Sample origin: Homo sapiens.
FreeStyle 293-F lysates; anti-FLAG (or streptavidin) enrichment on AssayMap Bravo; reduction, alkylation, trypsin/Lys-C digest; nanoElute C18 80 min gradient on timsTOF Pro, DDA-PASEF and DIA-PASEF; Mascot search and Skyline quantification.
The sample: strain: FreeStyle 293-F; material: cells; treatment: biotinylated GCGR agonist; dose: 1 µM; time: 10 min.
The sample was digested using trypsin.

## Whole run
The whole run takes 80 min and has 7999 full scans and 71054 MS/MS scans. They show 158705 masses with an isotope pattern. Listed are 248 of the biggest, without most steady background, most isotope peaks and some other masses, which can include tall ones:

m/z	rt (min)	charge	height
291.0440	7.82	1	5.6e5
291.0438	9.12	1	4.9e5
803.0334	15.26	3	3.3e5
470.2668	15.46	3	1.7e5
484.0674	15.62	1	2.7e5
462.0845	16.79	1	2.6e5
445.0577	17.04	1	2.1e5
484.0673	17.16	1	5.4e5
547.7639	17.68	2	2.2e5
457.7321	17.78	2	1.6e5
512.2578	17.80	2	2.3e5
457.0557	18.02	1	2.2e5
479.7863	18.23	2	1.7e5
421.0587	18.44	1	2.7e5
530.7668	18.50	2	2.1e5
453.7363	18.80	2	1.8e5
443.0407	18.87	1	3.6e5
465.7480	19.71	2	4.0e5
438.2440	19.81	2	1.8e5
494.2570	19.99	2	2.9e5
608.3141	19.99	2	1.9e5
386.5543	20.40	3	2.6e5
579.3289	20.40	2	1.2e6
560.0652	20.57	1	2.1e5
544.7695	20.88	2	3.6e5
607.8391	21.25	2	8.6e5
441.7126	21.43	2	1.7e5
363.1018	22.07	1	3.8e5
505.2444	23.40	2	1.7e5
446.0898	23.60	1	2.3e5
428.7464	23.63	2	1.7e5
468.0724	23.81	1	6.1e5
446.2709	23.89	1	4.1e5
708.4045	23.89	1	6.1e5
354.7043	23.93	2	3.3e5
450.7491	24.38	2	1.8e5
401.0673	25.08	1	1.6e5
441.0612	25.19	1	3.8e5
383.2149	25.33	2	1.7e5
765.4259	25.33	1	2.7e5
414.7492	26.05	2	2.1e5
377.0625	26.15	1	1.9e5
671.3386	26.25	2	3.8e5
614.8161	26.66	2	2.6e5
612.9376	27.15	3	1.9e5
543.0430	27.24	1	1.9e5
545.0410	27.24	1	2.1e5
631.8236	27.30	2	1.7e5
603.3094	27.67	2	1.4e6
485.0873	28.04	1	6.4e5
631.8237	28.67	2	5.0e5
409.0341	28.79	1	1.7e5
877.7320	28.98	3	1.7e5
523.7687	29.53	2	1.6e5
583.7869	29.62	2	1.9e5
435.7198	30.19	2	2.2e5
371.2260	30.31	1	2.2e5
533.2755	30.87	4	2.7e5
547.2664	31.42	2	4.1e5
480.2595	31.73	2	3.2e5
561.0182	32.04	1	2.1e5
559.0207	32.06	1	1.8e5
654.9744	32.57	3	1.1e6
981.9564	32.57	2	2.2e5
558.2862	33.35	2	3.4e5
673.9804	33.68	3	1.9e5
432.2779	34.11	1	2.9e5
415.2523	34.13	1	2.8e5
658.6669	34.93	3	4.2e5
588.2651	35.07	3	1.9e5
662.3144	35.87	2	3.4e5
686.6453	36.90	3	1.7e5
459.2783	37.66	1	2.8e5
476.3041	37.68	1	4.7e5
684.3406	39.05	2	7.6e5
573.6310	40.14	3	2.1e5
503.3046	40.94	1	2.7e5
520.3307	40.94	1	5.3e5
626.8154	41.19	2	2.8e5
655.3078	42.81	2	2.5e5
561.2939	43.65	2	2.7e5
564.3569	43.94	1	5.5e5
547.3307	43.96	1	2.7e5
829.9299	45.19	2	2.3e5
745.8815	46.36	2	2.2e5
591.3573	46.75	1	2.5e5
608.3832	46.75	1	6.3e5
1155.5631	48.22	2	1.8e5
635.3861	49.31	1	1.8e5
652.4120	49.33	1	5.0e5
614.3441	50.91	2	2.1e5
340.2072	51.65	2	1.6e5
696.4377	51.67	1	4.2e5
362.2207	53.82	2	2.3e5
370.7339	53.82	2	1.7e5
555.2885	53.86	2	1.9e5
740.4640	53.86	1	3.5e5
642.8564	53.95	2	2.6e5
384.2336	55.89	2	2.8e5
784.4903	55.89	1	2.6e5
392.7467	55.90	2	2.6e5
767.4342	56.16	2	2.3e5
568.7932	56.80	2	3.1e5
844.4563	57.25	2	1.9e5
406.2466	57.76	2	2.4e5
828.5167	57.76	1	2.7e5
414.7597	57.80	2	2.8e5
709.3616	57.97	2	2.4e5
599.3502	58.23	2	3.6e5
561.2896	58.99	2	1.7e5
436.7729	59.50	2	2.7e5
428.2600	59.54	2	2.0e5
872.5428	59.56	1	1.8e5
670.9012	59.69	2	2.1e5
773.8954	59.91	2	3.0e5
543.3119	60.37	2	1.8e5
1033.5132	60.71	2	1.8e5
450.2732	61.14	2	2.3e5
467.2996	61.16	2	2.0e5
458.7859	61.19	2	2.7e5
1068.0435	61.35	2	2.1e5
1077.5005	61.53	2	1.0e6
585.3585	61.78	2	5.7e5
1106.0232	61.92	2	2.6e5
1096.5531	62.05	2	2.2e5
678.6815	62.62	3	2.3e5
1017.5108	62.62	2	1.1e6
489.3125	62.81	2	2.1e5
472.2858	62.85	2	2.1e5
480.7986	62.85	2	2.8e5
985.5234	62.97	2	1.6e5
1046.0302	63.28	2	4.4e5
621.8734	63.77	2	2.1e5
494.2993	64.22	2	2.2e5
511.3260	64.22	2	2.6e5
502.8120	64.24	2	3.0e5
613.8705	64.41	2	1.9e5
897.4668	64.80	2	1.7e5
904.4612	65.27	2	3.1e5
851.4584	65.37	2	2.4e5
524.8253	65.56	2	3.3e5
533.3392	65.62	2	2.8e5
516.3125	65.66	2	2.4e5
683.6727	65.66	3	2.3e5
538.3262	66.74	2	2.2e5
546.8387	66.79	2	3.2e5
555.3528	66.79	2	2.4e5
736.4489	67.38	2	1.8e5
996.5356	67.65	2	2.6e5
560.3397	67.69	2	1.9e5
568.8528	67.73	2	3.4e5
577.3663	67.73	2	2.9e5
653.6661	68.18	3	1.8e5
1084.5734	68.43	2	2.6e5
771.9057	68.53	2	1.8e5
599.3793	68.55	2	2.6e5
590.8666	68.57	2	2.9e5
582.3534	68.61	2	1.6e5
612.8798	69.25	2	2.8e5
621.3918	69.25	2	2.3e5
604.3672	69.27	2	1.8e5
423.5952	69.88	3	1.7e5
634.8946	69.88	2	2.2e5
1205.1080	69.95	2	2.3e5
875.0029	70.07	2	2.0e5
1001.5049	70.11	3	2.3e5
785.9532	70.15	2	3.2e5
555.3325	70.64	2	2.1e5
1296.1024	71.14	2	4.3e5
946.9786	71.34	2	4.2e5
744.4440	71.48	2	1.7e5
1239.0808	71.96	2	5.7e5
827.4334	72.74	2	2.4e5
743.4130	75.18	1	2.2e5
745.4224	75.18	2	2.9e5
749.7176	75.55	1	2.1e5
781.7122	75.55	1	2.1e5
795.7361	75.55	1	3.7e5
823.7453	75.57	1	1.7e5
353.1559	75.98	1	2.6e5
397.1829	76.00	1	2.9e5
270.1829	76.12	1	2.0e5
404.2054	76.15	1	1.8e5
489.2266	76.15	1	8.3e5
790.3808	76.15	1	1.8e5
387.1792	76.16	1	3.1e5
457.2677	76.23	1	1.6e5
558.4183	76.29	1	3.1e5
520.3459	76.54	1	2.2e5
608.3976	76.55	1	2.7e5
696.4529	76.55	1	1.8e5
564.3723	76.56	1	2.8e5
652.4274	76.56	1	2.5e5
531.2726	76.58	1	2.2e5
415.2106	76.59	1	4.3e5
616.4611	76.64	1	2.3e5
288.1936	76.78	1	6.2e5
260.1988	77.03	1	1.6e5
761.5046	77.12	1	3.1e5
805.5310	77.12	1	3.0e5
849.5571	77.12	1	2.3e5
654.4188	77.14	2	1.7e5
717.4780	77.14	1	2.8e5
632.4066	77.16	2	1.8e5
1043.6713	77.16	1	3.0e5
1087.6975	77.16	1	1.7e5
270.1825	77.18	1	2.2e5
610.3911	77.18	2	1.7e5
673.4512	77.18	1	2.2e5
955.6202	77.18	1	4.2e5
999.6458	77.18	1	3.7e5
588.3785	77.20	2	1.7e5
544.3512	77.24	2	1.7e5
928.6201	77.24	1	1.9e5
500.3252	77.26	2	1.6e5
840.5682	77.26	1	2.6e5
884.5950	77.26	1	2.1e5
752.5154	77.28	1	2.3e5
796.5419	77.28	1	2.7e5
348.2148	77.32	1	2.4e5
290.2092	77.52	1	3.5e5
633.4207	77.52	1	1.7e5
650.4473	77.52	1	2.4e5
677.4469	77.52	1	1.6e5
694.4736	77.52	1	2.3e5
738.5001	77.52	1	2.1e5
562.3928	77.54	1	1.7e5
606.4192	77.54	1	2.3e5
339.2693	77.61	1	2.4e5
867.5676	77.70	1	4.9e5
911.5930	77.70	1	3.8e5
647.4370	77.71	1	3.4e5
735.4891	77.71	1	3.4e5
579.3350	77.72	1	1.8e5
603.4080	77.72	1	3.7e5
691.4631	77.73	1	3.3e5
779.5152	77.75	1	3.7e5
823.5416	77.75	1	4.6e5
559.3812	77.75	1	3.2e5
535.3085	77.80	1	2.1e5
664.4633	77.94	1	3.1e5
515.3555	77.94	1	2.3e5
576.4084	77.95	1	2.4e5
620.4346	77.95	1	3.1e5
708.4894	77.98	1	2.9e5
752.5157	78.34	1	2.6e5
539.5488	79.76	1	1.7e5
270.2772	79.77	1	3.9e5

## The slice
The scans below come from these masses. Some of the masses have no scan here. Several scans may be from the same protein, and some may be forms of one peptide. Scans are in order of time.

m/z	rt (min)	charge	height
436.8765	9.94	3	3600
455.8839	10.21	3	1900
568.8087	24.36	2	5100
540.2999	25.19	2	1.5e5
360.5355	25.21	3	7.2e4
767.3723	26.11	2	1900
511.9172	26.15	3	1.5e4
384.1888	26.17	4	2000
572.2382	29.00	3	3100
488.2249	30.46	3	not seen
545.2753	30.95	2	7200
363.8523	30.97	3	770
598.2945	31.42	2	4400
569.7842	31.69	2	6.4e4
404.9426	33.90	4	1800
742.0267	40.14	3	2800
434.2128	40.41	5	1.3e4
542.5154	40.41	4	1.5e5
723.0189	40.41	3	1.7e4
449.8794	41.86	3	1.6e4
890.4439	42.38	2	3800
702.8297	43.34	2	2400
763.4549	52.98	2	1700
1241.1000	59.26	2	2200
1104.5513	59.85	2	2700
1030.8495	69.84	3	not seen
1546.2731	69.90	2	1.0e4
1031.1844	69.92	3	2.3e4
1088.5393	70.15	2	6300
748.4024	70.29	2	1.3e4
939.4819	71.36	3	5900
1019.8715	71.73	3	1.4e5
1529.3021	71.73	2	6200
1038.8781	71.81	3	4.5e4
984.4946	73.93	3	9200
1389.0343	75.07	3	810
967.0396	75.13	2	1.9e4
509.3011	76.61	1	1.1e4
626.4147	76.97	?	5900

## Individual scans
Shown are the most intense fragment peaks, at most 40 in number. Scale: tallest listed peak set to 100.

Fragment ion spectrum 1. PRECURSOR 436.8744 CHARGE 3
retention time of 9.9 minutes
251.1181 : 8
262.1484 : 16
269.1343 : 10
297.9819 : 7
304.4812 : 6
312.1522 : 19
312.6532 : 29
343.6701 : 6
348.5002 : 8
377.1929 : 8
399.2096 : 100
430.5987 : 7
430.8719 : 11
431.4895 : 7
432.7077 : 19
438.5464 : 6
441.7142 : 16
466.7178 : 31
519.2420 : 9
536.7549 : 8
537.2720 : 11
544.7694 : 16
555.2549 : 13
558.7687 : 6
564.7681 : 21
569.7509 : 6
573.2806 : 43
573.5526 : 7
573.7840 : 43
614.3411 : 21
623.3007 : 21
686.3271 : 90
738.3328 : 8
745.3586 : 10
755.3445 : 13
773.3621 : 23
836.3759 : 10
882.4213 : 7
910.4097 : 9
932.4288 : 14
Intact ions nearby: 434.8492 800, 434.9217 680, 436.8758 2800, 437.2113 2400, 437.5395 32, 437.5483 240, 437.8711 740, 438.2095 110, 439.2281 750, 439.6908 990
Matches:
* YGRPPDSHHSR - firm
From: Serine/arginine-rich splicing factor 2 (SRSF2, Q01130)
Ions assigned:
  262.15 y2
  399.21 y3
  623.30 y5
  312.15 y5^2
  738.33 y6
  932.43 y8
  466.72 y8^2
  544.77 y9^2
  573.28 y10^2
  377.19 b3
  686.33 b6
  343.67 b6^2
  773.36 b7
  910.41 b8
  519.24 y4-17
  564.77 y10-17^2
  755.34 b7-18
  745.36 a7
  882.42 a8
  430.87 prec-18^3
  573.78 y10^2 iso1

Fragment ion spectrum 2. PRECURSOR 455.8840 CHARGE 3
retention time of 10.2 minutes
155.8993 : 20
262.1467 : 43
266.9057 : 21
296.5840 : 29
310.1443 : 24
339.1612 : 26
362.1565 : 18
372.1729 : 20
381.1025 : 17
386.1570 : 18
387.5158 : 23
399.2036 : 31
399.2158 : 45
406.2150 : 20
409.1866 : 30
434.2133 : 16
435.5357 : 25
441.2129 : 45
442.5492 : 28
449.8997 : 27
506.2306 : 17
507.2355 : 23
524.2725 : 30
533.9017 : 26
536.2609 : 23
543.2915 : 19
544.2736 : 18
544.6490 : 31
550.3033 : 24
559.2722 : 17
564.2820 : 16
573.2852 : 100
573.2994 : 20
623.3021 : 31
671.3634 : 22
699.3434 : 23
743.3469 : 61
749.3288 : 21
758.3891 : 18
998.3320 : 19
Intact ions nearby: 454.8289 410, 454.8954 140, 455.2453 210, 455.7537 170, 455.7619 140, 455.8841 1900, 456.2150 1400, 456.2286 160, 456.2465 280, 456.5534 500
Relative to scan 1, the neutral mass is about 57.03 Da heavier. Recurring here: scan 1's y2, y3, y5 and y10^2. Moved by the same mass: scan 1's b3 to 434.21, b6 to 743.35.
Matches:
* [Carbamidomethyl]-YGRPPDSHHSR - fair
From: Serine/arginine-rich splicing factor 2 (SRSF2, Q01130), if the peptide is right
Ions assigned:
  262.15 y2
  399.22 y3
  536.26 y4
  623.30 y5
  573.29 y10^2
  434.21 b3
  743.35 b6
  372.17 b6^2
  409.19 y7-18^2
  564.28 y10-18^2
  406.22 a3
  362.16 SHH internal

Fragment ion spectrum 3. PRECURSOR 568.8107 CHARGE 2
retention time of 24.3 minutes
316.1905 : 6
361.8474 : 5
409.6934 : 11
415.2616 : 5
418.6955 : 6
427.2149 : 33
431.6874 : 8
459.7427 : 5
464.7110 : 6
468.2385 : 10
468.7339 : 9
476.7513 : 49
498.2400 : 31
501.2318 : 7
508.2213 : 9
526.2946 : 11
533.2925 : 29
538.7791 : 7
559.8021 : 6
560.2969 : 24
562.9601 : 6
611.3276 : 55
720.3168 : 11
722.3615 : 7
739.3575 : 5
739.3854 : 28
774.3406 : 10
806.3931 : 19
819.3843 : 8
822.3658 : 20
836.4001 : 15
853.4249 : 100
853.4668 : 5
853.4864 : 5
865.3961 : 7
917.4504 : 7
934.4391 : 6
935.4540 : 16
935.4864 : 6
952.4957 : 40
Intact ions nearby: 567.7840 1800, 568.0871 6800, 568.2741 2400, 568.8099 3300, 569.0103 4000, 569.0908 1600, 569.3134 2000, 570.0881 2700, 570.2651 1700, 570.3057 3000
Matches:
* ALVNQLH[Carbamidomethyl]ER - fair
* ALVNQLHE[Carbamidomethyl]R - speculative
Same sequence; the site is what is uncertain.
From: Methylcrotonoyl-CoA carboxylase beta chain, mitochondrial (MCCC2, Q9HCC0), if the peptide is right
Ions assigned for the first candidate:
  498.24 y3
  611.33 y4
  739.39 y5
  853.42 y6
  427.21 y6^2
  952.50 y7
  476.75 y7^2
  533.29 y8^2
  526.29 b5
  722.36 y5-17
  836.40 y6-17
  468.24 y7-17^2
  559.80 prec-18^2
  560.30 prec-17^2

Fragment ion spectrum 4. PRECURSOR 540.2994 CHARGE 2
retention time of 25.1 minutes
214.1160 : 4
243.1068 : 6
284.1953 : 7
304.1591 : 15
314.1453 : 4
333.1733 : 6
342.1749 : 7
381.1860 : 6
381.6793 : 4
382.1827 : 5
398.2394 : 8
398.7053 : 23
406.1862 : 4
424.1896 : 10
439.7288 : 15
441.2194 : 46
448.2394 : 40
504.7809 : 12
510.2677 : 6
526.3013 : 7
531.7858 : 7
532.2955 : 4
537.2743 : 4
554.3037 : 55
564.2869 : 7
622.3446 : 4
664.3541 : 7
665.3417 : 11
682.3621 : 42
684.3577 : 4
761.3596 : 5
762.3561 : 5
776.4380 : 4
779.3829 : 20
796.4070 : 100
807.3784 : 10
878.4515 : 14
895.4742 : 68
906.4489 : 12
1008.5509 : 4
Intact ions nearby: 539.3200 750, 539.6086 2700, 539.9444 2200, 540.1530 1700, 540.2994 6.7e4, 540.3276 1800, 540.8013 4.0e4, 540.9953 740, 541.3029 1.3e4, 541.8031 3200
Matches:
* ALVNQLHER - firm
From: Methylcrotonoyl-CoA carboxylase beta chain, mitochondrial (MCCC2, Q9HCC0)
Ions assigned:
  304.16 y2
  441.22 y3
  554.30 y4
  682.36 y5
  796.41 y6
  398.71 y6^2
  895.47 y7
  448.24 y7^2
  1008.55 y8
  504.78 y8^2
  284.20 b3
  398.24 b4
  526.30 b5
  776.44 b7
  424.19 y3-17
  537.27 y4-17
  664.35 y5-18
  665.34 y5-17
  333.17 y5-17^2
  779.38 y6-17
  878.45 y7-17
  439.73 y7-17^2
  531.79 prec-17^2
  214.12 VN internal
  243.11 NQ internal
  342.17 VNQ internal

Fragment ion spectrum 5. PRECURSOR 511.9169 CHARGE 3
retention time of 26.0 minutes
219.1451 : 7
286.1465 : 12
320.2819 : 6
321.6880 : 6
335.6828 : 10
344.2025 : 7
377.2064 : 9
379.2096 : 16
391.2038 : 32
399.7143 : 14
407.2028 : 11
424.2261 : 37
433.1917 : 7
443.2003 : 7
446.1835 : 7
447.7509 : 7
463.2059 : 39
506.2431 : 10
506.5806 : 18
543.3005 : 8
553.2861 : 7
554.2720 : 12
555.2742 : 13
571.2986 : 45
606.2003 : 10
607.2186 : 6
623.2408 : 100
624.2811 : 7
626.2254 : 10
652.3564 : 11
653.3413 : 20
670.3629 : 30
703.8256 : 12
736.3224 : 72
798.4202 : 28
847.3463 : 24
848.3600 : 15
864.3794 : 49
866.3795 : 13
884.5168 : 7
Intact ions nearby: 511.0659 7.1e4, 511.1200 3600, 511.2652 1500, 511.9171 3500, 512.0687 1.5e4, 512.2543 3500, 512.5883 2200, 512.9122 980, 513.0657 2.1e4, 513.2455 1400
Matches:
* KGTHFVQLC[Carbamidomethyl]C[Carbamidomethyl]QR - firm
From: Methylcrotonoyl-CoA carboxylase beta chain, mitochondrial (MCCC2, Q9HCC0)
Ions assigned:
  463.21 y3
  623.24 y4
  736.32 y5
  864.38 y6
  624.28 y9^2
  424.23 b4
  571.30 b5
  670.36 b6
  335.68 b6^2
  798.42 b7
  399.71 b7^2
  286.15 y2-17
  446.18 y3-17
  606.20 y4-17
  847.35 y6-17
  407.20 b4-17
  553.29 b5-18
  554.27 b5-17
  652.36 b6-18
  653.34 b6-17
  391.20 b7-17^2
  447.75 b8-17^2
  543.30 a5
  506.24 prec-17^3
  443.20 GTHF internal
  506.58 prec-17^3 iso1

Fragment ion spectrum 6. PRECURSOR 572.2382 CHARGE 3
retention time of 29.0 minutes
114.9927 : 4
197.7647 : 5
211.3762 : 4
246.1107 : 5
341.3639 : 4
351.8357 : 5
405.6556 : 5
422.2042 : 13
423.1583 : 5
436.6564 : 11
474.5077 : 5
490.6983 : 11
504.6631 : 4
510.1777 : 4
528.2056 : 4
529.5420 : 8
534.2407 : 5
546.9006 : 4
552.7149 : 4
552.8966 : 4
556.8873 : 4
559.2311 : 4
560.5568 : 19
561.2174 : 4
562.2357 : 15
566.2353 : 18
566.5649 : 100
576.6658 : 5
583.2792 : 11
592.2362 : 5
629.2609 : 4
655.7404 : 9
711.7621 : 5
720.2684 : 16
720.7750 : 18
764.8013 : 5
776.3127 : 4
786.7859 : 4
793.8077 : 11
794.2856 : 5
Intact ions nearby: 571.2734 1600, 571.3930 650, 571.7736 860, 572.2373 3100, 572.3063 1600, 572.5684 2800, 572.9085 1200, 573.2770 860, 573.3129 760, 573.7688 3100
Matches: no reliable match

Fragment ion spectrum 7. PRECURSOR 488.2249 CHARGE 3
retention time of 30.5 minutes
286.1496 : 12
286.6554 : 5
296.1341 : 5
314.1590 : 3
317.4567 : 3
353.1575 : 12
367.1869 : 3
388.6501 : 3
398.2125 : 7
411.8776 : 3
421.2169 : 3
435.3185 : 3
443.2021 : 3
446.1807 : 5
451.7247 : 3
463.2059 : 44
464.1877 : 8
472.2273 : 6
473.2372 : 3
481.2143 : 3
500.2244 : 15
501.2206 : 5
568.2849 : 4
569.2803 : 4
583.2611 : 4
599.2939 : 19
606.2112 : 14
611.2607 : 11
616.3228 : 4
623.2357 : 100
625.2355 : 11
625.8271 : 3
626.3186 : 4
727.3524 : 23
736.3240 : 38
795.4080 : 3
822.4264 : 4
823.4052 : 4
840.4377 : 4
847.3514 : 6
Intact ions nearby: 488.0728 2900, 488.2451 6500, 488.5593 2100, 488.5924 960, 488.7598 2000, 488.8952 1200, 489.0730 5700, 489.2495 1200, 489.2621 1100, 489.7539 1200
Relative to scan 5, the neutral mass is about 71.08 Da lighter. Recurring here: scan 5's y3, y4 and y5. Moved by the same mass: scan 5's b4 to 353.16 (b3 here), b5 to 500.22 (b4 here), b6 to 599.29 (b5 here), b7 to 727.35 (b6 here).
Matches:
* [Carbamidomethyl]-GTHFVQLC[Carbamidomethyl]C[Carbamidomethyl]QR - tentative
* GTH[Carbamidomethyl]FVQLC[Carbamidomethyl]C[Carbamidomethyl]QR - speculative
Same sequence; the site is what is uncertain.
From: Methylcrotonoyl-CoA carboxylase beta chain, mitochondrial (MCCC2, Q9HCC0), if the peptide is right
Ions assigned for the first candidate:
  463.21 y3
  623.24 y4
  736.32 y5
  353.16 b3
  500.22 b4
  599.29 b5
  727.35 b6
  840.44 b7
  286.15 y2-17
  446.18 y3-17
  606.21 y4-17
  847.35 y6-17
  822.43 b7-18
  823.41 b7-17
  472.23 a4

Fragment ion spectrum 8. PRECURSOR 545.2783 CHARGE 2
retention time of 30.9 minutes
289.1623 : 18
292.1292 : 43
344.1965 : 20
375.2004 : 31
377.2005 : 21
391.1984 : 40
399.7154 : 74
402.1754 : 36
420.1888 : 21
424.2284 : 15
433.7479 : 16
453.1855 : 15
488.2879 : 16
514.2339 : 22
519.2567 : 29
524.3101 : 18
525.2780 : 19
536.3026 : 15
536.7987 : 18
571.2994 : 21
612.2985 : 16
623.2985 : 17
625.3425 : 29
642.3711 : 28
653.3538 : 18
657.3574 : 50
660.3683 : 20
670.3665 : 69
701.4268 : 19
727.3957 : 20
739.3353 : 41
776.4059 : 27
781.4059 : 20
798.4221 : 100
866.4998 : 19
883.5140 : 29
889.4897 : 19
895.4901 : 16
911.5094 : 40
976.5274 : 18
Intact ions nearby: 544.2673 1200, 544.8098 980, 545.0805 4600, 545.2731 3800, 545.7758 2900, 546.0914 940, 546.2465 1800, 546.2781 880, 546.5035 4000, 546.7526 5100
Relative to scan 5, this peptide measures about 444.19 Da lighter. Shared peaks include scan 5's b4, b5, b6, b7 and b7^2. Shifted by that mass: scan 5's y5 to 292.13 (y2 here), y6 to 420.19 (y3 here).
Matches:
* KGTHFVQLC[Carbamidomethyl] - firm
From: Methylcrotonoyl-CoA carboxylase beta chain, mitochondrial (MCCC2, Q9HCC0)
Ions assigned:
  292.13 y2
  420.19 y3
  519.26 y4
  424.23 b4
  571.30 b5
  670.37 b6
  798.42 b7
  399.72 b7^2
  911.51 b8
  402.18 y3-18
  391.20 b7-17^2
  642.37 a6
  883.51 a8
  375.20 FVQ internal
  488.29 FVQL internal

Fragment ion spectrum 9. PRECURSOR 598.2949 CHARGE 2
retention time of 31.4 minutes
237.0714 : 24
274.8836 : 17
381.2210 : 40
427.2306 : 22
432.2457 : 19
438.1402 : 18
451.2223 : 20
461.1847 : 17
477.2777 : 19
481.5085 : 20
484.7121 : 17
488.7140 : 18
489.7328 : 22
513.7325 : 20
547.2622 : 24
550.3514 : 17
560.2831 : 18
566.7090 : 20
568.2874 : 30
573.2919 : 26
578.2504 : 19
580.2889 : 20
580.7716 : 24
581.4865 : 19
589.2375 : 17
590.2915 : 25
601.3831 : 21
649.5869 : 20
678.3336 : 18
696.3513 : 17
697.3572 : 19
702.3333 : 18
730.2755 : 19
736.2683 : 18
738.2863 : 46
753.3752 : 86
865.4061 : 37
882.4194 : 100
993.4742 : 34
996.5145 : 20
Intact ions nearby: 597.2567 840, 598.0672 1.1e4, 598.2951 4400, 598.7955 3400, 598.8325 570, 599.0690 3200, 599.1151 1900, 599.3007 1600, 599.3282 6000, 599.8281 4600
Matches:
* EAIEGTYID[Carbamidomethyl]K - speculative
From: Small ribosomal subunit protein uS17 (RPS11, P62280), if the peptide is right
Ions assigned:
  432.25 y3
  696.35 y5
  753.38 y6
  882.42 y7
  678.33 y5-18
  865.41 y7-17
  489.73 y8-17^2

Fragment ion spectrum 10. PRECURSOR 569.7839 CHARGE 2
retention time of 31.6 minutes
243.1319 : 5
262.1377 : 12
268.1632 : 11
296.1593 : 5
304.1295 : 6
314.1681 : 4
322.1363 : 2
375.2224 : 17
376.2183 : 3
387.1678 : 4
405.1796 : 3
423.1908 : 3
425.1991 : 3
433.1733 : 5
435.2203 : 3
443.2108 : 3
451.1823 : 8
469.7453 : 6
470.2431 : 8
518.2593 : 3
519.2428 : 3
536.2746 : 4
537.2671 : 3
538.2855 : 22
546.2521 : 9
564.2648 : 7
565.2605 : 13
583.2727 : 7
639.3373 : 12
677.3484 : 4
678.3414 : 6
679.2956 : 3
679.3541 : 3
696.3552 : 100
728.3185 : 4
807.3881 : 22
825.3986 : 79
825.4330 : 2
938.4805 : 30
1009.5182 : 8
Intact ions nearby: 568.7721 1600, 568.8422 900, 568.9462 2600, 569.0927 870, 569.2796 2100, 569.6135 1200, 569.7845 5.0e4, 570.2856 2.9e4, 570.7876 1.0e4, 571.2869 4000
Matches:
* EAIEGTYIDK - firm
From: Small ribosomal subunit protein uS17 (RPS11, P62280)
Ions assigned:
  262.14 y2
  375.22 y3
  538.29 y4
  639.34 y5
  696.36 y6
  825.40 y7
  938.48 y8
  469.75 y8^2
  1009.52 y9
  314.17 b3
  443.21 b4
  678.34 y6-18
  807.39 y7-18
  296.16 b3-18
  425.20 b4-18
  583.27 b6-18
  243.13 IE internal
  304.13 GTY-18 internal
  322.14 GTY internal
  435.22 GTYI internal
  451.18 EGTY internal

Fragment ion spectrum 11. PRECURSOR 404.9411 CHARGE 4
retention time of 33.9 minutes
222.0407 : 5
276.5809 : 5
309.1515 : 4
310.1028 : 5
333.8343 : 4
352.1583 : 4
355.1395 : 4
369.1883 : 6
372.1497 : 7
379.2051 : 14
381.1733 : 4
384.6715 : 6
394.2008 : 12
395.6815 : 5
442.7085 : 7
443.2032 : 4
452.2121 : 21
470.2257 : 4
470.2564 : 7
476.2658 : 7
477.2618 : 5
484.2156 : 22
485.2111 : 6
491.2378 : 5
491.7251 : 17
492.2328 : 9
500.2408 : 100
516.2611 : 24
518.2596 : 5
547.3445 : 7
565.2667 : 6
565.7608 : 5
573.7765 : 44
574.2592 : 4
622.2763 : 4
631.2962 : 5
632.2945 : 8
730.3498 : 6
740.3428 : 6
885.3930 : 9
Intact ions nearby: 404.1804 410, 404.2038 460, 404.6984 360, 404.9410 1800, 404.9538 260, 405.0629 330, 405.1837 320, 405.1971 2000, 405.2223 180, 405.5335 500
Matches:
* [Carbamidomethyl]-QADVFPDRDHFGR - fair
From: Methylcrotonoyl-CoA carboxylase beta chain, mitochondrial (MCCC2, Q9HCC0), if the peptide is right
Ions assigned:
  379.21 y3
  516.26 y4
  631.30 y5
  394.20 y6^2
  500.24 y8^2
  333.83 y8^3
  573.78 y9^2
  372.15 b3
  885.39 y7-17
  442.71 y7-18^2
  443.20 y7-17^2
  491.24 y8-18^2
  491.73 y8-17^2
  565.27 y9-17^2
  369.19 PDR internal
  484.22 PDRD internal

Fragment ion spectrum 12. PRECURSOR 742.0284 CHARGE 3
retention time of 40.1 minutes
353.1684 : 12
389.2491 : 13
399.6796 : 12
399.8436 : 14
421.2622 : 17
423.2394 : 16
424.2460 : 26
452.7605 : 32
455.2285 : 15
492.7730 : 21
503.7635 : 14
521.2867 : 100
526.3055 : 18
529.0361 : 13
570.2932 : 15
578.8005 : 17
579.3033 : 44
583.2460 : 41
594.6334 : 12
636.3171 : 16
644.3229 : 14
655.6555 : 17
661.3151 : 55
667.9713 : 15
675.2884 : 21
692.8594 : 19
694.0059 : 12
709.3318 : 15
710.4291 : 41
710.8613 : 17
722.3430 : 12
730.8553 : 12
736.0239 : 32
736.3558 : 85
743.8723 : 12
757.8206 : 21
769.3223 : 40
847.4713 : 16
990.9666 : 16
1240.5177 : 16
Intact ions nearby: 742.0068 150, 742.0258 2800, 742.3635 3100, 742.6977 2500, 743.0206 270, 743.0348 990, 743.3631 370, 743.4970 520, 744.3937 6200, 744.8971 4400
Matches:
* SGVSDHWALDDH[Carbamidomethyl]HALHLTR - speculative
* SGVSDHWALDDHH[Carbamidomethyl]ALHLTR - speculative
* SGVSDHWALDD[Carbamidomethyl]HHALHLTR - speculative
Same sequence; the site is what is uncertain.
From: Methylcrotonoyl-CoA carboxylase beta chain, mitochondrial (MCCC2, Q9HCC0), if the peptide is right
Ions assigned for the first candidate:
  389.25 y3
  526.31 y4
  710.43 y6
  424.25 y7^2
  521.29 y8^2
  578.80 y9^2
  636.32 y10^2
  692.86 y11^2
  990.97 y16^2
  694.01 y17^3
  583.25 b6
  769.32 b7
  757.82 b13^2
  570.29 y9-17^2
  736.02 prec-18^3
  736.36 prec-17^3

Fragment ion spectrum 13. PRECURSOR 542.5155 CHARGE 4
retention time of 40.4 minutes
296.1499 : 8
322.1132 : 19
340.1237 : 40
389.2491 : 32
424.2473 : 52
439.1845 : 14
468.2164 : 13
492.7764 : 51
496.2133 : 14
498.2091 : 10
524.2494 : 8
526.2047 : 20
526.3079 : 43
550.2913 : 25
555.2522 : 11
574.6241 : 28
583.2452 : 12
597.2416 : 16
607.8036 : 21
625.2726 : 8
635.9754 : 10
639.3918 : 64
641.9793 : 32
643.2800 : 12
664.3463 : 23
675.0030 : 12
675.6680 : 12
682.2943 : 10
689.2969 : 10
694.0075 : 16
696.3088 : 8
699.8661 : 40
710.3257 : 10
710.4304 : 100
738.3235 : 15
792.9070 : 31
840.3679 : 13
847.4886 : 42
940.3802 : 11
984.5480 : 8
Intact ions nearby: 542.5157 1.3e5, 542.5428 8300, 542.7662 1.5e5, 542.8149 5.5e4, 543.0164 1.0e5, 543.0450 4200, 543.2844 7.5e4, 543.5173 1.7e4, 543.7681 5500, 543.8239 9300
Matches:
* SGVSDHWALDDHHALHLTR - firm
From: Methylcrotonoyl-CoA carboxylase beta chain, mitochondrial (MCCC2, Q9HCC0)
Ions assigned:
  389.25 y3
  526.31 y4
  639.39 y5
  710.43 y6
  847.49 y7
  424.25 y7^2
  984.55 y8
  492.78 y8^2
  550.29 y9^2
  607.80 y10^2
  664.35 y11^2
  699.87 y12^2
  792.91 y13^2
  574.62 y14^3
  641.98 y16^3
  675.00 y17^3
  694.01 y18^3
  583.25 b6
  840.37 b8
  468.22 b9-18^2
  555.25 a6
  322.11 SDH-18 internal
  340.12 SDH internal
  526.20 SDHW internal

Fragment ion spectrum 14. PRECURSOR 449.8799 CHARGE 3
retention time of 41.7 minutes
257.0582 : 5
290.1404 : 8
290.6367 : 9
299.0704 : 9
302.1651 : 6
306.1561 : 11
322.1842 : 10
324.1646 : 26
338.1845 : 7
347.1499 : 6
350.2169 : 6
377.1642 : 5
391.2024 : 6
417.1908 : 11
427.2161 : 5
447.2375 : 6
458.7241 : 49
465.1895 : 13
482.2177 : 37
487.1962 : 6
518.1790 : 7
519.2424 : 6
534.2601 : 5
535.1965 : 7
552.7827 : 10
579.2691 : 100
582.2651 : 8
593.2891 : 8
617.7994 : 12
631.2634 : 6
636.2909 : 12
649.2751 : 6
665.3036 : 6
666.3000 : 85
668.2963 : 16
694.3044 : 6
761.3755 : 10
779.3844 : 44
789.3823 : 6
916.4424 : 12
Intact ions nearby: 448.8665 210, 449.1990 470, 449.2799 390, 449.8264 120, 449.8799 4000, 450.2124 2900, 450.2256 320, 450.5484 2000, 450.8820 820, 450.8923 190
Matches:
* NMSVHLSPC[Carbamidomethyl]FR - firm
From: Small ribosomal subunit protein uS17 (RPS11, P62280)
Ions assigned:
  322.18 y2
  482.22 y3
  579.27 y4
  290.14 y4^2
  666.30 y5
  779.38 y6
  916.44 y7
  458.72 y7^2
  465.19 y3-17
  649.28 y5-17
  761.38 y6-18
  665.30 b6-17
  306.16 SVH-18 internal
  324.16 SVH internal
  350.22 VHL internal

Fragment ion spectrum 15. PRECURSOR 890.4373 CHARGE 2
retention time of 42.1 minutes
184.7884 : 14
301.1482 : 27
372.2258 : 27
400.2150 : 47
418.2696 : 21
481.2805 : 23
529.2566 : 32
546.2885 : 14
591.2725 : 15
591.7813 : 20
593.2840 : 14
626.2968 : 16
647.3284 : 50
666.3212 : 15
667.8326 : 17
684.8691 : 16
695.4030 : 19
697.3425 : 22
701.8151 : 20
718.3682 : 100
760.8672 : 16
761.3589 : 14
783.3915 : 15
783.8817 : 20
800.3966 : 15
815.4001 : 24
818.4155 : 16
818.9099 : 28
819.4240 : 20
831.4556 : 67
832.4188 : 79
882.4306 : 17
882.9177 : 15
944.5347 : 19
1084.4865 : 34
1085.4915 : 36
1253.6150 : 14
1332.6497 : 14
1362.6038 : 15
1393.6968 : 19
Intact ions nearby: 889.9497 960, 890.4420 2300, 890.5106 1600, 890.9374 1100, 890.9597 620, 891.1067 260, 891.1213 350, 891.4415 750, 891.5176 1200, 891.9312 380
Matches:
* [Carbamidomethyl]-VSGVEC[Carbamidomethyl]M[Oxidation]IIANDATVK - fair
From: Methylcrotonoyl-CoA carboxylase beta chain, mitochondrial (MCCC2, Q9HCC0), if the peptide is right
Ions assigned:
  418.27 y4
  647.33 y6
  718.37 y7
  831.46 y8
  944.53 y9
  546.29 y10^2
  626.30 y11^2
  301.15 b3
  400.22 b4
  529.26 b5
  1362.60 b12

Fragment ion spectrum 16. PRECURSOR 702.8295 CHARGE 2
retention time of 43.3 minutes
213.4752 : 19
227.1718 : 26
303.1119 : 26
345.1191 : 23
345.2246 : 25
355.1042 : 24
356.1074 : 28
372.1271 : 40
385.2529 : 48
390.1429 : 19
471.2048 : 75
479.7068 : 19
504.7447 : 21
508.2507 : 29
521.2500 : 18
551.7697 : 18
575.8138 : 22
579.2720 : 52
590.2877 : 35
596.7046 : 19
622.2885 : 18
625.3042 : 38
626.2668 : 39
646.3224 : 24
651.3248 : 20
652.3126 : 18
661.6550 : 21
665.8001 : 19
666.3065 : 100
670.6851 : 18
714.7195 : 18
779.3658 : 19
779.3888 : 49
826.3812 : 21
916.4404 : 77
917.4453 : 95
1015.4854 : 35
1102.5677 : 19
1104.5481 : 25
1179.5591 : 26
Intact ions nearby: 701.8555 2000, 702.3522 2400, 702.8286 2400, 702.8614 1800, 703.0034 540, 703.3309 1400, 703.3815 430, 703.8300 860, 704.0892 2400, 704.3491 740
Relative to scan 14, the neutral mass is about 57.03 Da heavier. The peaks in common include scan 14's y4, y5, y6 and y7.
Matches:
* [Carbamidomethyl]-NMSVHLSPC[Carbamidomethyl]FR - fair
From: Small ribosomal subunit protein uS17 (RPS11, P62280), if the peptide is right
Ions assigned:
  579.27 y4
  666.31 y5
  779.39 y6
  916.44 y7
  508.25 y8^2
  1102.57 y9
  551.77 y9^2
  303.11 b2
  390.14 b3
  626.27 b5
  826.38 b7
  372.13 b3-18
  471.20 b4-18
  345.12 SPC[Carbamidomethyl] internal

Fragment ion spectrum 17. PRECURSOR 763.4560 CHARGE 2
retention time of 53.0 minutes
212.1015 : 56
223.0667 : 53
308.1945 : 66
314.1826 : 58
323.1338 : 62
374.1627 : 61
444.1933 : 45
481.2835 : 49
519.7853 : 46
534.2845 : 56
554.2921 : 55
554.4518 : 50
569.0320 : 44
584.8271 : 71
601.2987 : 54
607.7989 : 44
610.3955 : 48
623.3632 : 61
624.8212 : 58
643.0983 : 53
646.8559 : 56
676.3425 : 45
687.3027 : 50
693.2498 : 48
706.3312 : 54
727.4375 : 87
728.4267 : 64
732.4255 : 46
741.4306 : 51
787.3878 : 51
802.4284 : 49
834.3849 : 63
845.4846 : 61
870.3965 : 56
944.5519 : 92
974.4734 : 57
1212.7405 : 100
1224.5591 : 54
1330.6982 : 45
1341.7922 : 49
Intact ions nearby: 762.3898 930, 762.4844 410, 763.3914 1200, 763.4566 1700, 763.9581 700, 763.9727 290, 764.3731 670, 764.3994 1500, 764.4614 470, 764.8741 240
Matches: unassigned

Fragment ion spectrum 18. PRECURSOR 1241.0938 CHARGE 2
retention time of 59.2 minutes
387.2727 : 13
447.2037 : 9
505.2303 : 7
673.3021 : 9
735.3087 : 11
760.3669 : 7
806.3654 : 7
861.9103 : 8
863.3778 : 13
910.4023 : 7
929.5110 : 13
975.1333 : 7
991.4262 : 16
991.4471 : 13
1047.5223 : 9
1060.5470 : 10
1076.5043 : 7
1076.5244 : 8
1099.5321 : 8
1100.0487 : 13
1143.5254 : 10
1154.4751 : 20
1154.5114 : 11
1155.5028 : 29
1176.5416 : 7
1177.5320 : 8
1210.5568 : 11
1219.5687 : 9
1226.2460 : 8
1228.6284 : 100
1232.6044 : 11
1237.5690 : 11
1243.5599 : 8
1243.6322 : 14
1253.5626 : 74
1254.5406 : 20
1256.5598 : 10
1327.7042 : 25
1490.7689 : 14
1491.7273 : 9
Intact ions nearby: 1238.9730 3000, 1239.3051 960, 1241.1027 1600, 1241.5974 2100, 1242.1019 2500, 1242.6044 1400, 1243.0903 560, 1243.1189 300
Matches:
* VVMGSC[Carbamidomethyl]TAGGAYVPAMADENIIVR - good
From: Methylcrotonoyl-CoA carboxylase beta chain, mitochondrial (MCCC2, Q9HCC0)
Ions assigned:
  387.27 y3
  929.51 y8
  1060.55 y9
  1228.63 y11
  1327.70 y12
  1490.77 y13
  1076.50 y21^2
  735.31 b7
  806.37 b8
  863.38 b9
  991.43 b11
  1154.51 b12
  1253.56 b13
  1232.60 prec-17^2

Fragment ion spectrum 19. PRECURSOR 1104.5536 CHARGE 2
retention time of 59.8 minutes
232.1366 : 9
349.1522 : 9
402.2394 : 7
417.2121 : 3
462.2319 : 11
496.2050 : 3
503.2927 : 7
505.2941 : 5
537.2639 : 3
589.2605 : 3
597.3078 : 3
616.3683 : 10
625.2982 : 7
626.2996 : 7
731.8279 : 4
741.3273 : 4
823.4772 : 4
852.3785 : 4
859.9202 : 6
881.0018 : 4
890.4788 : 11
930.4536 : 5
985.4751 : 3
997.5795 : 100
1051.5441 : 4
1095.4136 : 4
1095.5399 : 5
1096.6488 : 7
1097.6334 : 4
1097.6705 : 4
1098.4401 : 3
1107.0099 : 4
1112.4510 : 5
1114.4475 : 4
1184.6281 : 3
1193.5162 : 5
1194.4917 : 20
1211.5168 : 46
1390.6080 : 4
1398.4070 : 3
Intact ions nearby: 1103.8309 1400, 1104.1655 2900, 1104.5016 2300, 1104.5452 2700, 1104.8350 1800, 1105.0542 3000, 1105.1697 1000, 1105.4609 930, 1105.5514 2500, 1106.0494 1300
Matches:
* GYQLYDNEEVPGGGIITGIGR - good
From: Methylcrotonoyl-CoA carboxylase beta chain, mitochondrial (MCCC2, Q9HCC0)
Ions assigned:
  232.14 y2
  402.24 y4
  503.29 y5
  616.37 y6
  997.58 y11
  1096.65 y12
  349.15 b3
  462.23 b4
  625.30 b5
  1112.45 b9
  1211.52 b10
  1095.41 b9-17
  1193.52 b10-18
  1194.49 b10-17
  1095.54 prec-18^2

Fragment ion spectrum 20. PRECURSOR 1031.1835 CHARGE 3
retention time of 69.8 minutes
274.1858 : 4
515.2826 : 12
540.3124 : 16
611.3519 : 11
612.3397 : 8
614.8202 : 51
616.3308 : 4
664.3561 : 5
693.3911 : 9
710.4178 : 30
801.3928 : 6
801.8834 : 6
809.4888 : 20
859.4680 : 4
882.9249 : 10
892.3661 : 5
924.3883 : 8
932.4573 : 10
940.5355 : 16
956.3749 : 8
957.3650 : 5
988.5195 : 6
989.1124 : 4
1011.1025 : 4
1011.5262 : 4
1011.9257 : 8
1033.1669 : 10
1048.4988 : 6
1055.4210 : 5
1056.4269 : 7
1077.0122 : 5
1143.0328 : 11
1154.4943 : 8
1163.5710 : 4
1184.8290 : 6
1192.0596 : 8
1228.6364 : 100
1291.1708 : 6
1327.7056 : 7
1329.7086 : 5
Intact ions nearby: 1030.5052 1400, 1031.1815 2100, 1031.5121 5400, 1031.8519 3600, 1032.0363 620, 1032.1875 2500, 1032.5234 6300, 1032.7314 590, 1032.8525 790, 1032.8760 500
Matches:
* NIAQIAVVMGSC[Carbamidomethyl]TAGGAYVPAMADENIIVR - good
From: Methylcrotonoyl-CoA carboxylase beta chain, mitochondrial (MCCC2, Q9HCC0)
Ions assigned:
  274.19 y2
  1228.64 y11
  614.82 y11^2
  1327.71 y12
  664.36 y12^2
  540.31 b5
  611.35 b6
  710.42 b7
  809.49 b8
  940.54 b9
  693.39 b7-17

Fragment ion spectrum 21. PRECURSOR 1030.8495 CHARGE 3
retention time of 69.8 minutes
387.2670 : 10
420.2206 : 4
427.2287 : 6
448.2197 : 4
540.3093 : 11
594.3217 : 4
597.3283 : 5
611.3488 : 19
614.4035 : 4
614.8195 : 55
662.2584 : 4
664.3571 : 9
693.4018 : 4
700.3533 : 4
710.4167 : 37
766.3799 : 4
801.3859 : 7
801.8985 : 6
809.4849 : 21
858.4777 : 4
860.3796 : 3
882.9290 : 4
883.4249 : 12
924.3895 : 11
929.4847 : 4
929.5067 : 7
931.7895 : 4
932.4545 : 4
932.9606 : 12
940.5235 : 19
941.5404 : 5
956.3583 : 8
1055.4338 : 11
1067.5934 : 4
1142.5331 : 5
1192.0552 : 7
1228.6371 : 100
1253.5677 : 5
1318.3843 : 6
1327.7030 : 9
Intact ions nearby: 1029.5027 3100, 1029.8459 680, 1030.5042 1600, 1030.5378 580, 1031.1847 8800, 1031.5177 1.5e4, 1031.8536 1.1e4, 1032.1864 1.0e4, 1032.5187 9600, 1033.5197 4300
Matches: no peptide assigned

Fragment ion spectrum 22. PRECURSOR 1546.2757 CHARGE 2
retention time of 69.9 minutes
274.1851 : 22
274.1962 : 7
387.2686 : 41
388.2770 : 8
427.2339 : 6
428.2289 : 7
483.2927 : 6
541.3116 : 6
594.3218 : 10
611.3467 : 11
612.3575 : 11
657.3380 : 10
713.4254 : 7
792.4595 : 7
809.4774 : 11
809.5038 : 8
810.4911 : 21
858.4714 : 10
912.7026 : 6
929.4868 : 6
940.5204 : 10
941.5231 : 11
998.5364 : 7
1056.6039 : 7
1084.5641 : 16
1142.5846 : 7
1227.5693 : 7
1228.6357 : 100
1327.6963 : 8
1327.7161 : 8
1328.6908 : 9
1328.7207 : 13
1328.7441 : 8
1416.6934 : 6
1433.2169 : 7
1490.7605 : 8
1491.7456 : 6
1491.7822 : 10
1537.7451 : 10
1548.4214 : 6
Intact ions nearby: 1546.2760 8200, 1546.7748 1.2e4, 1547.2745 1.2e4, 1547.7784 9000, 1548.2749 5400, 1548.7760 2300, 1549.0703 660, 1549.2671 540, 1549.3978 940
The same neutral mass as scan 20, in a different charge state and at about the same time. The peaks in common include that scan's b6, b8, b9, y2, y11 and y12.
Matches:
* NIAQIAVVMGSC[Carbamidomethyl]TAGGAYVPAMADENIIVR - good
From: Methylcrotonoyl-CoA carboxylase beta chain, mitochondrial (MCCC2, Q9HCC0)
Ions assigned:
  274.19 y2
  387.27 y3
  858.47 y7
  929.49 y8
  1228.64 y11
  1327.70 y12
  1490.76 y13
  427.23 b4
  611.35 b6
  809.48 b8
  940.52 b9
  1084.56 b11
  1416.69 b14
  594.32 b6-17
  792.46 b8-17
  1227.57 b12-17
  1537.75 prec-17^2
  941.52 b9 iso1
  1328.69 y12 iso1

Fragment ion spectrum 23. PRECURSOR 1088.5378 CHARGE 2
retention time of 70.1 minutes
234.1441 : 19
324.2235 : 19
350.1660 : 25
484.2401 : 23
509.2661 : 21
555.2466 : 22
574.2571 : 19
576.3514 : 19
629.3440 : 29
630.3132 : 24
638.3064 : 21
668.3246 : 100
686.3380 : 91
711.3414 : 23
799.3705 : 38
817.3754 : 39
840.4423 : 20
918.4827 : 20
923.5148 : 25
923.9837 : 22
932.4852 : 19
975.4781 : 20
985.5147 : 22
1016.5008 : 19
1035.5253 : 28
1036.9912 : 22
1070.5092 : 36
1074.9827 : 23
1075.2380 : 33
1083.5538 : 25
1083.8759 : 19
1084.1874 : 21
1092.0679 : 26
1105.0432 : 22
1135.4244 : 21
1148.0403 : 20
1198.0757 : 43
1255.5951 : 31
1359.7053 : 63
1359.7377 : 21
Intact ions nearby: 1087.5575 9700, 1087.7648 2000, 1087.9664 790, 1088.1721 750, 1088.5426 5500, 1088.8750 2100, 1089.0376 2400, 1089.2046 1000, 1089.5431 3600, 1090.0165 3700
Matches:
* DVQETLMPQVLTTLEEDSK - tentative
From: Dynein axonemal assembly factor 5 (DNAAF5, Q86Y56), if the peptide is right
Ions assigned:
  234.14 y2
  1035.53 y9
  1359.71 y12
  686.34 b6
  817.38 b7
  555.25 b5-18
  668.32 b6-18
  799.37 b7-18

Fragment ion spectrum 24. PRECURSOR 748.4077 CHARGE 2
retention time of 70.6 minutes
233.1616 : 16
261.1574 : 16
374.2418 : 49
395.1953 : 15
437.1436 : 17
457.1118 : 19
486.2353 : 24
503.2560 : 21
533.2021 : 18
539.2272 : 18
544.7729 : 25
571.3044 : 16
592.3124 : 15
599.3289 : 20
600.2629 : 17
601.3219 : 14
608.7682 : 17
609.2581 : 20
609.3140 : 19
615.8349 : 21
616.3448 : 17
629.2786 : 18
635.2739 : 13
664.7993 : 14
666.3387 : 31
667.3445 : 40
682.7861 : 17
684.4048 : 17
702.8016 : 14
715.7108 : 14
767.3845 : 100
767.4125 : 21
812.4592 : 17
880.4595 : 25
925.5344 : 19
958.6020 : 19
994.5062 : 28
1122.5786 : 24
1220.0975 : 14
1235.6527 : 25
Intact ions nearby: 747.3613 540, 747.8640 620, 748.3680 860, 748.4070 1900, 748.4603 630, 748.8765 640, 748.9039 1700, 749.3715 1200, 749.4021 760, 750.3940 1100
Matches:
* LFLQNITGFMVGR - firm
From: Methylcrotonoyl-CoA carboxylase beta chain, mitochondrial (MCCC2, Q9HCC0)
Ions assigned:
  609.31 y5
  666.34 y6
  767.38 y7
  880.46 y8
  994.51 y9
  1122.58 y10
  1235.65 y11
  261.16 b2
  374.24 b3
  616.34 b5
  599.33 b5-17
  812.46 b7-18
  233.16 a2
  503.26 FLQN internal

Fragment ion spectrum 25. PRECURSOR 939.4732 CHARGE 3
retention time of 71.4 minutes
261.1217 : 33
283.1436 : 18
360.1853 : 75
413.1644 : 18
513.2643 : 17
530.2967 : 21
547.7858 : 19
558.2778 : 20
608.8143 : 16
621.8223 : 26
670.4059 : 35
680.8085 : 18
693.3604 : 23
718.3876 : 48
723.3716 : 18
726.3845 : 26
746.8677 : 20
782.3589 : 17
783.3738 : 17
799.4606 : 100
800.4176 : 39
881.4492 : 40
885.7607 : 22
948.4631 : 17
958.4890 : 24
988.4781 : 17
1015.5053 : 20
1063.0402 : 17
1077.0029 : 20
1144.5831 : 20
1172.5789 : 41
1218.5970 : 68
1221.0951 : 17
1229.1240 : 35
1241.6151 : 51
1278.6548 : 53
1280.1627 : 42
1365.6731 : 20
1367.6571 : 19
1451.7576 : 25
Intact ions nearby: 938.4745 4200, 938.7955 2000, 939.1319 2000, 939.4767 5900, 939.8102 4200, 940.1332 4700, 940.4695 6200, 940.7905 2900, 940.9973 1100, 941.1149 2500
Matches:
* KLDVTIEPSEEPLFPADELYGIVGAN - good
From: Methylcrotonoyl-CoA carboxylase beta chain, mitochondrial (MCCC2, Q9HCC0)
Ions assigned:
  261.12 y3
  360.19 y4
  530.30 y6
  693.36 y7
  1218.60 y12
  1365.67 y13
  670.41 b6
  799.46 b7
  1241.62 b11
  1451.76 b13
  726.38 b13^2
  1172.58 b21^2
  1229.12 b22^2
  1278.65 b23^2
  513.26 y6-17
  547.79 b10-18^2
  413.16 PADE internal

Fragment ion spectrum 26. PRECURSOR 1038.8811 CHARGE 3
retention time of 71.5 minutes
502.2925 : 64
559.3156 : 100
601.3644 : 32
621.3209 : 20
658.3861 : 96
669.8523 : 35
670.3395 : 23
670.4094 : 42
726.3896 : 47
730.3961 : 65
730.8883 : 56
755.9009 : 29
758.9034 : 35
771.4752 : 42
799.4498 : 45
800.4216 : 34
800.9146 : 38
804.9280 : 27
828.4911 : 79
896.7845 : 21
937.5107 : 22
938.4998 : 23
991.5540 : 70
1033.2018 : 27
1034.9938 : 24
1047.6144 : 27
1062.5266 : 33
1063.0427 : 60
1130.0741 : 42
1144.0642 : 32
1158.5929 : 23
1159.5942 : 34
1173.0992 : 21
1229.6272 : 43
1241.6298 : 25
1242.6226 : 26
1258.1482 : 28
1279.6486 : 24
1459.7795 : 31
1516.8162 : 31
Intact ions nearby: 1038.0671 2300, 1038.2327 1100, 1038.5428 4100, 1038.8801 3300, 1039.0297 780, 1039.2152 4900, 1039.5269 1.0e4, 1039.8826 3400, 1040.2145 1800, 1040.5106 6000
Matches: not identified

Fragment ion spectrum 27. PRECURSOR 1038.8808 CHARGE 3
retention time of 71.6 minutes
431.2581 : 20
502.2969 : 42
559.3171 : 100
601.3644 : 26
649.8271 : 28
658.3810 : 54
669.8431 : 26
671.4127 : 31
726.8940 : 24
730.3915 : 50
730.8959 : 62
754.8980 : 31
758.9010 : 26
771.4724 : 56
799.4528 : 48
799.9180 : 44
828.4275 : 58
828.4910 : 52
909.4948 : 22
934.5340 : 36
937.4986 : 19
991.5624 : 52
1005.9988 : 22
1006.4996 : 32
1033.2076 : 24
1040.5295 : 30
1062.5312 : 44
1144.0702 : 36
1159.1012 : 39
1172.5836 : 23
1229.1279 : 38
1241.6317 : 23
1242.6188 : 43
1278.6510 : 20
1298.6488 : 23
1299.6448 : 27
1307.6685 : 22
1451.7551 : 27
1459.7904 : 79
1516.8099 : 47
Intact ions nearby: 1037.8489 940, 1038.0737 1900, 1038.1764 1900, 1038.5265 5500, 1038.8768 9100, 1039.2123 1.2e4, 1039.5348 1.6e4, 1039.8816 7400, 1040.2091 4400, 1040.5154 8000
Matches: not identified

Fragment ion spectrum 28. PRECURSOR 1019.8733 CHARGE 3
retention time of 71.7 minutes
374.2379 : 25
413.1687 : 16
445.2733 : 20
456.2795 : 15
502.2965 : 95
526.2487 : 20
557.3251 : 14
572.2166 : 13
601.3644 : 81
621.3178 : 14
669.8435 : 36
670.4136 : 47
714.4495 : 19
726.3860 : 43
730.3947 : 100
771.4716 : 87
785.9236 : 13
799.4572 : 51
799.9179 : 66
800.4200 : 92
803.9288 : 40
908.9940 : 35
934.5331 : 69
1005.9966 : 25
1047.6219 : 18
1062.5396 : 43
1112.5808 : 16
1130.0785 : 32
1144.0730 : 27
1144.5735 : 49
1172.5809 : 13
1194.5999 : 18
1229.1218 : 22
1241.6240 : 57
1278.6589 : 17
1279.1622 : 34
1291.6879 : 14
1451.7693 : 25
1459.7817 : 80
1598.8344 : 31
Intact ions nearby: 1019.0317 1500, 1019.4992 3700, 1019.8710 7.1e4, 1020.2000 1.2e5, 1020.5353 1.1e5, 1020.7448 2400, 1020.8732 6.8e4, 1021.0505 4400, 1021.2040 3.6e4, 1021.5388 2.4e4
Relative to scan 25, the neutral mass is about 241.20 Da heavier. The peaks in common include that scan's b6, b7, b11, b13, b13^2, b21^2, b22^2 and b23^2. Shifted by that mass: scan 25's y12 to 1459.78 (y14 here).
Matches:
* KLDVTIEPSEEPLFPADELYGIVGANLK - firm
From: Methylcrotonoyl-CoA carboxylase beta chain, mitochondrial (MCCC2, Q9HCC0)
Ions assigned:
  374.24 y3
  445.27 y4
  502.30 y5
  601.36 y6
  714.45 y7
  771.47 y8
  934.53 y9
  1047.62 y10
  1291.69 y12
  1459.78 y14
  730.39 y14^2
  803.93 y15^2
  908.99 y17^2
  1130.08 y21^2
  1194.60 y22^2
  456.28 b4
  557.33 b5
  670.41 b6
  799.46 b7
  1112.58 b10
  1241.62 b11
  621.32 b11^2
  669.84 b12^2
  1451.77 b13
  726.39 b13^2
  1598.83 b14
  799.92 b14^2
  1006.00 b18^2
  1062.54 b19^2
  1144.07 b20^2
  1172.58 b21^2
  1229.12 b22^2
  1278.66 b23^2
  413.17 PADE internal
  526.25 PADEL internal
  800.42 b14^2 iso1
  1144.57 b20^2 iso1
  1279.16 b23^2 iso1

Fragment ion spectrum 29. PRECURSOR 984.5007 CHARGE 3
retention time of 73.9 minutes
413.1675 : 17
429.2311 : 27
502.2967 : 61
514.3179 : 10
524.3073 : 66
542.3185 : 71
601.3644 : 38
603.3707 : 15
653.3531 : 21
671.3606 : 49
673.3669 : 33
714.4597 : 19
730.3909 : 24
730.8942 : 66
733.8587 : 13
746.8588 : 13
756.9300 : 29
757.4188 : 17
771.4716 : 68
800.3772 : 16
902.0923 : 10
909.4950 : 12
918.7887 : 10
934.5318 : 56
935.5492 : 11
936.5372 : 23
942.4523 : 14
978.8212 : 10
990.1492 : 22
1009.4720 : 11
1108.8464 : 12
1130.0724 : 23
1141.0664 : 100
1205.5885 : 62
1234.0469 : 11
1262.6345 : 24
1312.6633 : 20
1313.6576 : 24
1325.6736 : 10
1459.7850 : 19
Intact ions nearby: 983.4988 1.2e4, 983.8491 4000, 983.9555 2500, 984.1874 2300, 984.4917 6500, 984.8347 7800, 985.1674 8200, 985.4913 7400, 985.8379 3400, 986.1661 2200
Matches:
* LDVTIEPSEEPLFPADELYGIVGANLK plus a sodium ion in place of a proton (+21.982 Da), site not determined - tentative
From: Methylcrotonoyl-CoA carboxylase beta chain, mitochondrial (MCCC2, Q9HCC0), if the peptide is right
Ions assigned:
  502.30 y5
  601.36 y6
  714.46 y7
  771.47 y8
  934.53 y9
  524.31 y10^2
  1313.66 y12
  1141.07 y21^2
  1205.59 y22^2
  1312.66 y24^2
  429.23 b4
  542.32 b5
  671.36 b6
  653.35 b6-18
  514.32 a5
  978.82 prec-17^3

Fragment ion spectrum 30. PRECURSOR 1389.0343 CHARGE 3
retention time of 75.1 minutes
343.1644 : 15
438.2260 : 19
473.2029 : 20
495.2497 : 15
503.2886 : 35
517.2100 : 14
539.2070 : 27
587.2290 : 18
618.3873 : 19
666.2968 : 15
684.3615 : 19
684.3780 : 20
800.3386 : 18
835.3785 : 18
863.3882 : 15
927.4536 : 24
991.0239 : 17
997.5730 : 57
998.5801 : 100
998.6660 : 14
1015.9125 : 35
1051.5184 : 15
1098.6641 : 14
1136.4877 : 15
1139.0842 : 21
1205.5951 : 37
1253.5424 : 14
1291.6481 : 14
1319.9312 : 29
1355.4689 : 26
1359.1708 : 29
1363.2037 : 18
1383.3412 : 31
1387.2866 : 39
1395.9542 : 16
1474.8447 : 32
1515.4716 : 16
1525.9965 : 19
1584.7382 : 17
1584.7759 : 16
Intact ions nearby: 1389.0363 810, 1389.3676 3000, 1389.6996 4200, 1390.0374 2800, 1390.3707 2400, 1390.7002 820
Matches:
* IDNLIDPGSPFLELSQFAGYQLYDNEEVPGGGIITGIGR - tentative
From: Methylcrotonoyl-CoA carboxylase beta chain, mitochondrial (MCCC2, Q9HCC0), if the peptide is right
Ions assigned:
  503.29 y5
  997.57 y11
  343.16 b3
  684.36 b6
  438.23 b4-18
  1383.34 prec-17^3

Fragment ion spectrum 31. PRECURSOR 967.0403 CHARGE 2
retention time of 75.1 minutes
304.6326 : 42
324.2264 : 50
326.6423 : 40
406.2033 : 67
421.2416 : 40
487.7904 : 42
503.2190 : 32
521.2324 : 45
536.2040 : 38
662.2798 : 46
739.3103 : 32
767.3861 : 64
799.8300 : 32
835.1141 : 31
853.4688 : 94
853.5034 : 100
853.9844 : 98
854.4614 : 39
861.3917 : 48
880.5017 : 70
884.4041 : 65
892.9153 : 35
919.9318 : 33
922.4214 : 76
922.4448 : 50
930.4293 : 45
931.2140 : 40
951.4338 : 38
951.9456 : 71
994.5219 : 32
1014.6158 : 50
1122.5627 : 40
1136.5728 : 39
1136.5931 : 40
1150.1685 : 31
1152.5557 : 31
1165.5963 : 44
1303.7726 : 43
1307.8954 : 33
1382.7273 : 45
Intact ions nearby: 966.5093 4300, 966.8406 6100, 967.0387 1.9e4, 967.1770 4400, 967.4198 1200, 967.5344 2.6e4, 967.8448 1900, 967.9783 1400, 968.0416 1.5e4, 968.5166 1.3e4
Compared with scan 24, this peptide measures about 437.27 Da heavier. Recurring here: that scan's y7, y9 and y10.
Matches:
* NIPLLFLQNITGFMVGR - good
From: Methylcrotonoyl-CoA carboxylase beta chain, mitochondrial (MCCC2, Q9HCC0)
Ions assigned:
  767.39 y7
  994.52 y9
  1122.56 y10
  1382.73 y12
  853.47 y15^2
  421.24 b4-17

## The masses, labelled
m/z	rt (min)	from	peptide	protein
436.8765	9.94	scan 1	YGRPPDSHHSR	SRSF2
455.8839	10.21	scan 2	[Carbamidomethyl]-YGRPPDSHHSR (uncertain)	SRSF2, if the peptide is right
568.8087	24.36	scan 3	ALVNQLH[Carbamidomethyl]ER (uncertain)	MCCC2, if the peptide is right
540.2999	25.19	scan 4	ALVNQLHER	MCCC2
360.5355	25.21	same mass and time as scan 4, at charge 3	ALVNQLHER	MCCC2
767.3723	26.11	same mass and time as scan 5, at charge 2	KGTHFVQLC[Carbamidomethyl]C[Carbamidomethyl]QR	MCCC2
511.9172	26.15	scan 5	KGTHFVQLC[Carbamidomethyl]C[Carbamidomethyl]QR	MCCC2
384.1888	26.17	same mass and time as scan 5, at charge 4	KGTHFVQLC[Carbamidomethyl]C[Carbamidomethyl]QR	MCCC2
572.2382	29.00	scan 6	unassigned	-
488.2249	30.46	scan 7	[Carbamidomethyl]-GTHFVQLC[Carbamidomethyl]C[Carbamidomethyl]QR (uncertain)	MCCC2, if the peptide is right
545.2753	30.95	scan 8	KGTHFVQLC[Carbamidomethyl]	MCCC2
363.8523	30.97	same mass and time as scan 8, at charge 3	KGTHFVQLC[Carbamidomethyl]	MCCC2
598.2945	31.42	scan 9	EAIEGTYID[Carbamidomethyl]K (only a guess)	RPS11, if the peptide is right
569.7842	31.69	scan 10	EAIEGTYIDK	RPS11
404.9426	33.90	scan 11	[Carbamidomethyl]-QADVFPDRDHFGR (uncertain)	MCCC2, if the peptide is right
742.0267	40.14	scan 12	SGVSDHWALDDH[Carbamidomethyl]HALHLTR (only a guess)	MCCC2, if the peptide is right
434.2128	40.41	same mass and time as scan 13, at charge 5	SGVSDHWALDDHHALHLTR	MCCC2
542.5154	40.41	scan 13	SGVSDHWALDDHHALHLTR	MCCC2
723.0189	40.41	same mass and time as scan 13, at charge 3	SGVSDHWALDDHHALHLTR	MCCC2
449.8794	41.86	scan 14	NMSVHLSPC[Carbamidomethyl]FR	RPS11
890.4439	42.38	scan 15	[Carbamidomethyl]-VSGVEC[Carbamidomethyl]M[Oxidation]IIANDATVK (uncertain)	MCCC2, if the peptide is right
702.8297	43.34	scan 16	[Carbamidomethyl]-NMSVHLSPC[Carbamidomethyl]FR (uncertain)	RPS11, if the peptide is right
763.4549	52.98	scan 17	unassigned	-
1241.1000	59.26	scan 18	VVMGSC[Carbamidomethyl]TAGGAYVPAMADENIIVR	MCCC2
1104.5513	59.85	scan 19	GYQLYDNEEVPGGGIITGIGR	MCCC2
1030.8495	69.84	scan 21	unassigned	-
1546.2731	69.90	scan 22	NIAQIAVVMGSC[Carbamidomethyl]TAGGAYVPAMADENIIVR	MCCC2
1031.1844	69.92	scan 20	NIAQIAVVMGSC[Carbamidomethyl]TAGGAYVPAMADENIIVR	MCCC2
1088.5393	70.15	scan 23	DVQETLMPQVLTTLEEDSK (uncertain)	DNAAF5, if the peptide is right
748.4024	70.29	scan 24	LFLQNITGFMVGR	MCCC2
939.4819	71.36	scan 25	KLDVTIEPSEEPLFPADELYGIVGAN	MCCC2
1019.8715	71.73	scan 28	KLDVTIEPSEEPLFPADELYGIVGANLK	MCCC2
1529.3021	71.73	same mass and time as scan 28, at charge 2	KLDVTIEPSEEPLFPADELYGIVGANLK	MCCC2
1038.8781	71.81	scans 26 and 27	unassigned	-
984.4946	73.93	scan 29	LDVTIEPSEEPLFPADELYGIVGANLK with a sodium ion in place of a proton (+21.982 Da); the site is not settled (only a guess)	MCCC2, if the peptide is right
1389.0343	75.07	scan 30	IDNLIDPGSPFLELSQFAGYQLYDNEEVPGGGIITGIGR (uncertain)	MCCC2, if the peptide is right
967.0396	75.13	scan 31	NIPLLFLQNITGFMVGR	MCCC2
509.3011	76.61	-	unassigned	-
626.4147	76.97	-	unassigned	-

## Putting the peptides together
- Scans 4, 5, 8, 13, 18, 19, 20, 22, 24, 25, 28 and 31: 11 peptides of Methylcrotonoyl-CoA carboxylase beta chain, mitochondrial (MCCC2, Q9HCC0). These scans cover residues 51-59, 105-125, 205-234, 270-288, 299-326 and 383-411 of its 563 residues. Scans 3, 7, 11, 12, 15, 29 and 30 may belong here too.
- Scans 10 and 14: 2 peptides of Small ribosomal subunit protein uS17 (RPS11, P62280). These scans cover residues 49-58 and 108-118 of its 158 residues. Scans 9 and 16 may belong here too.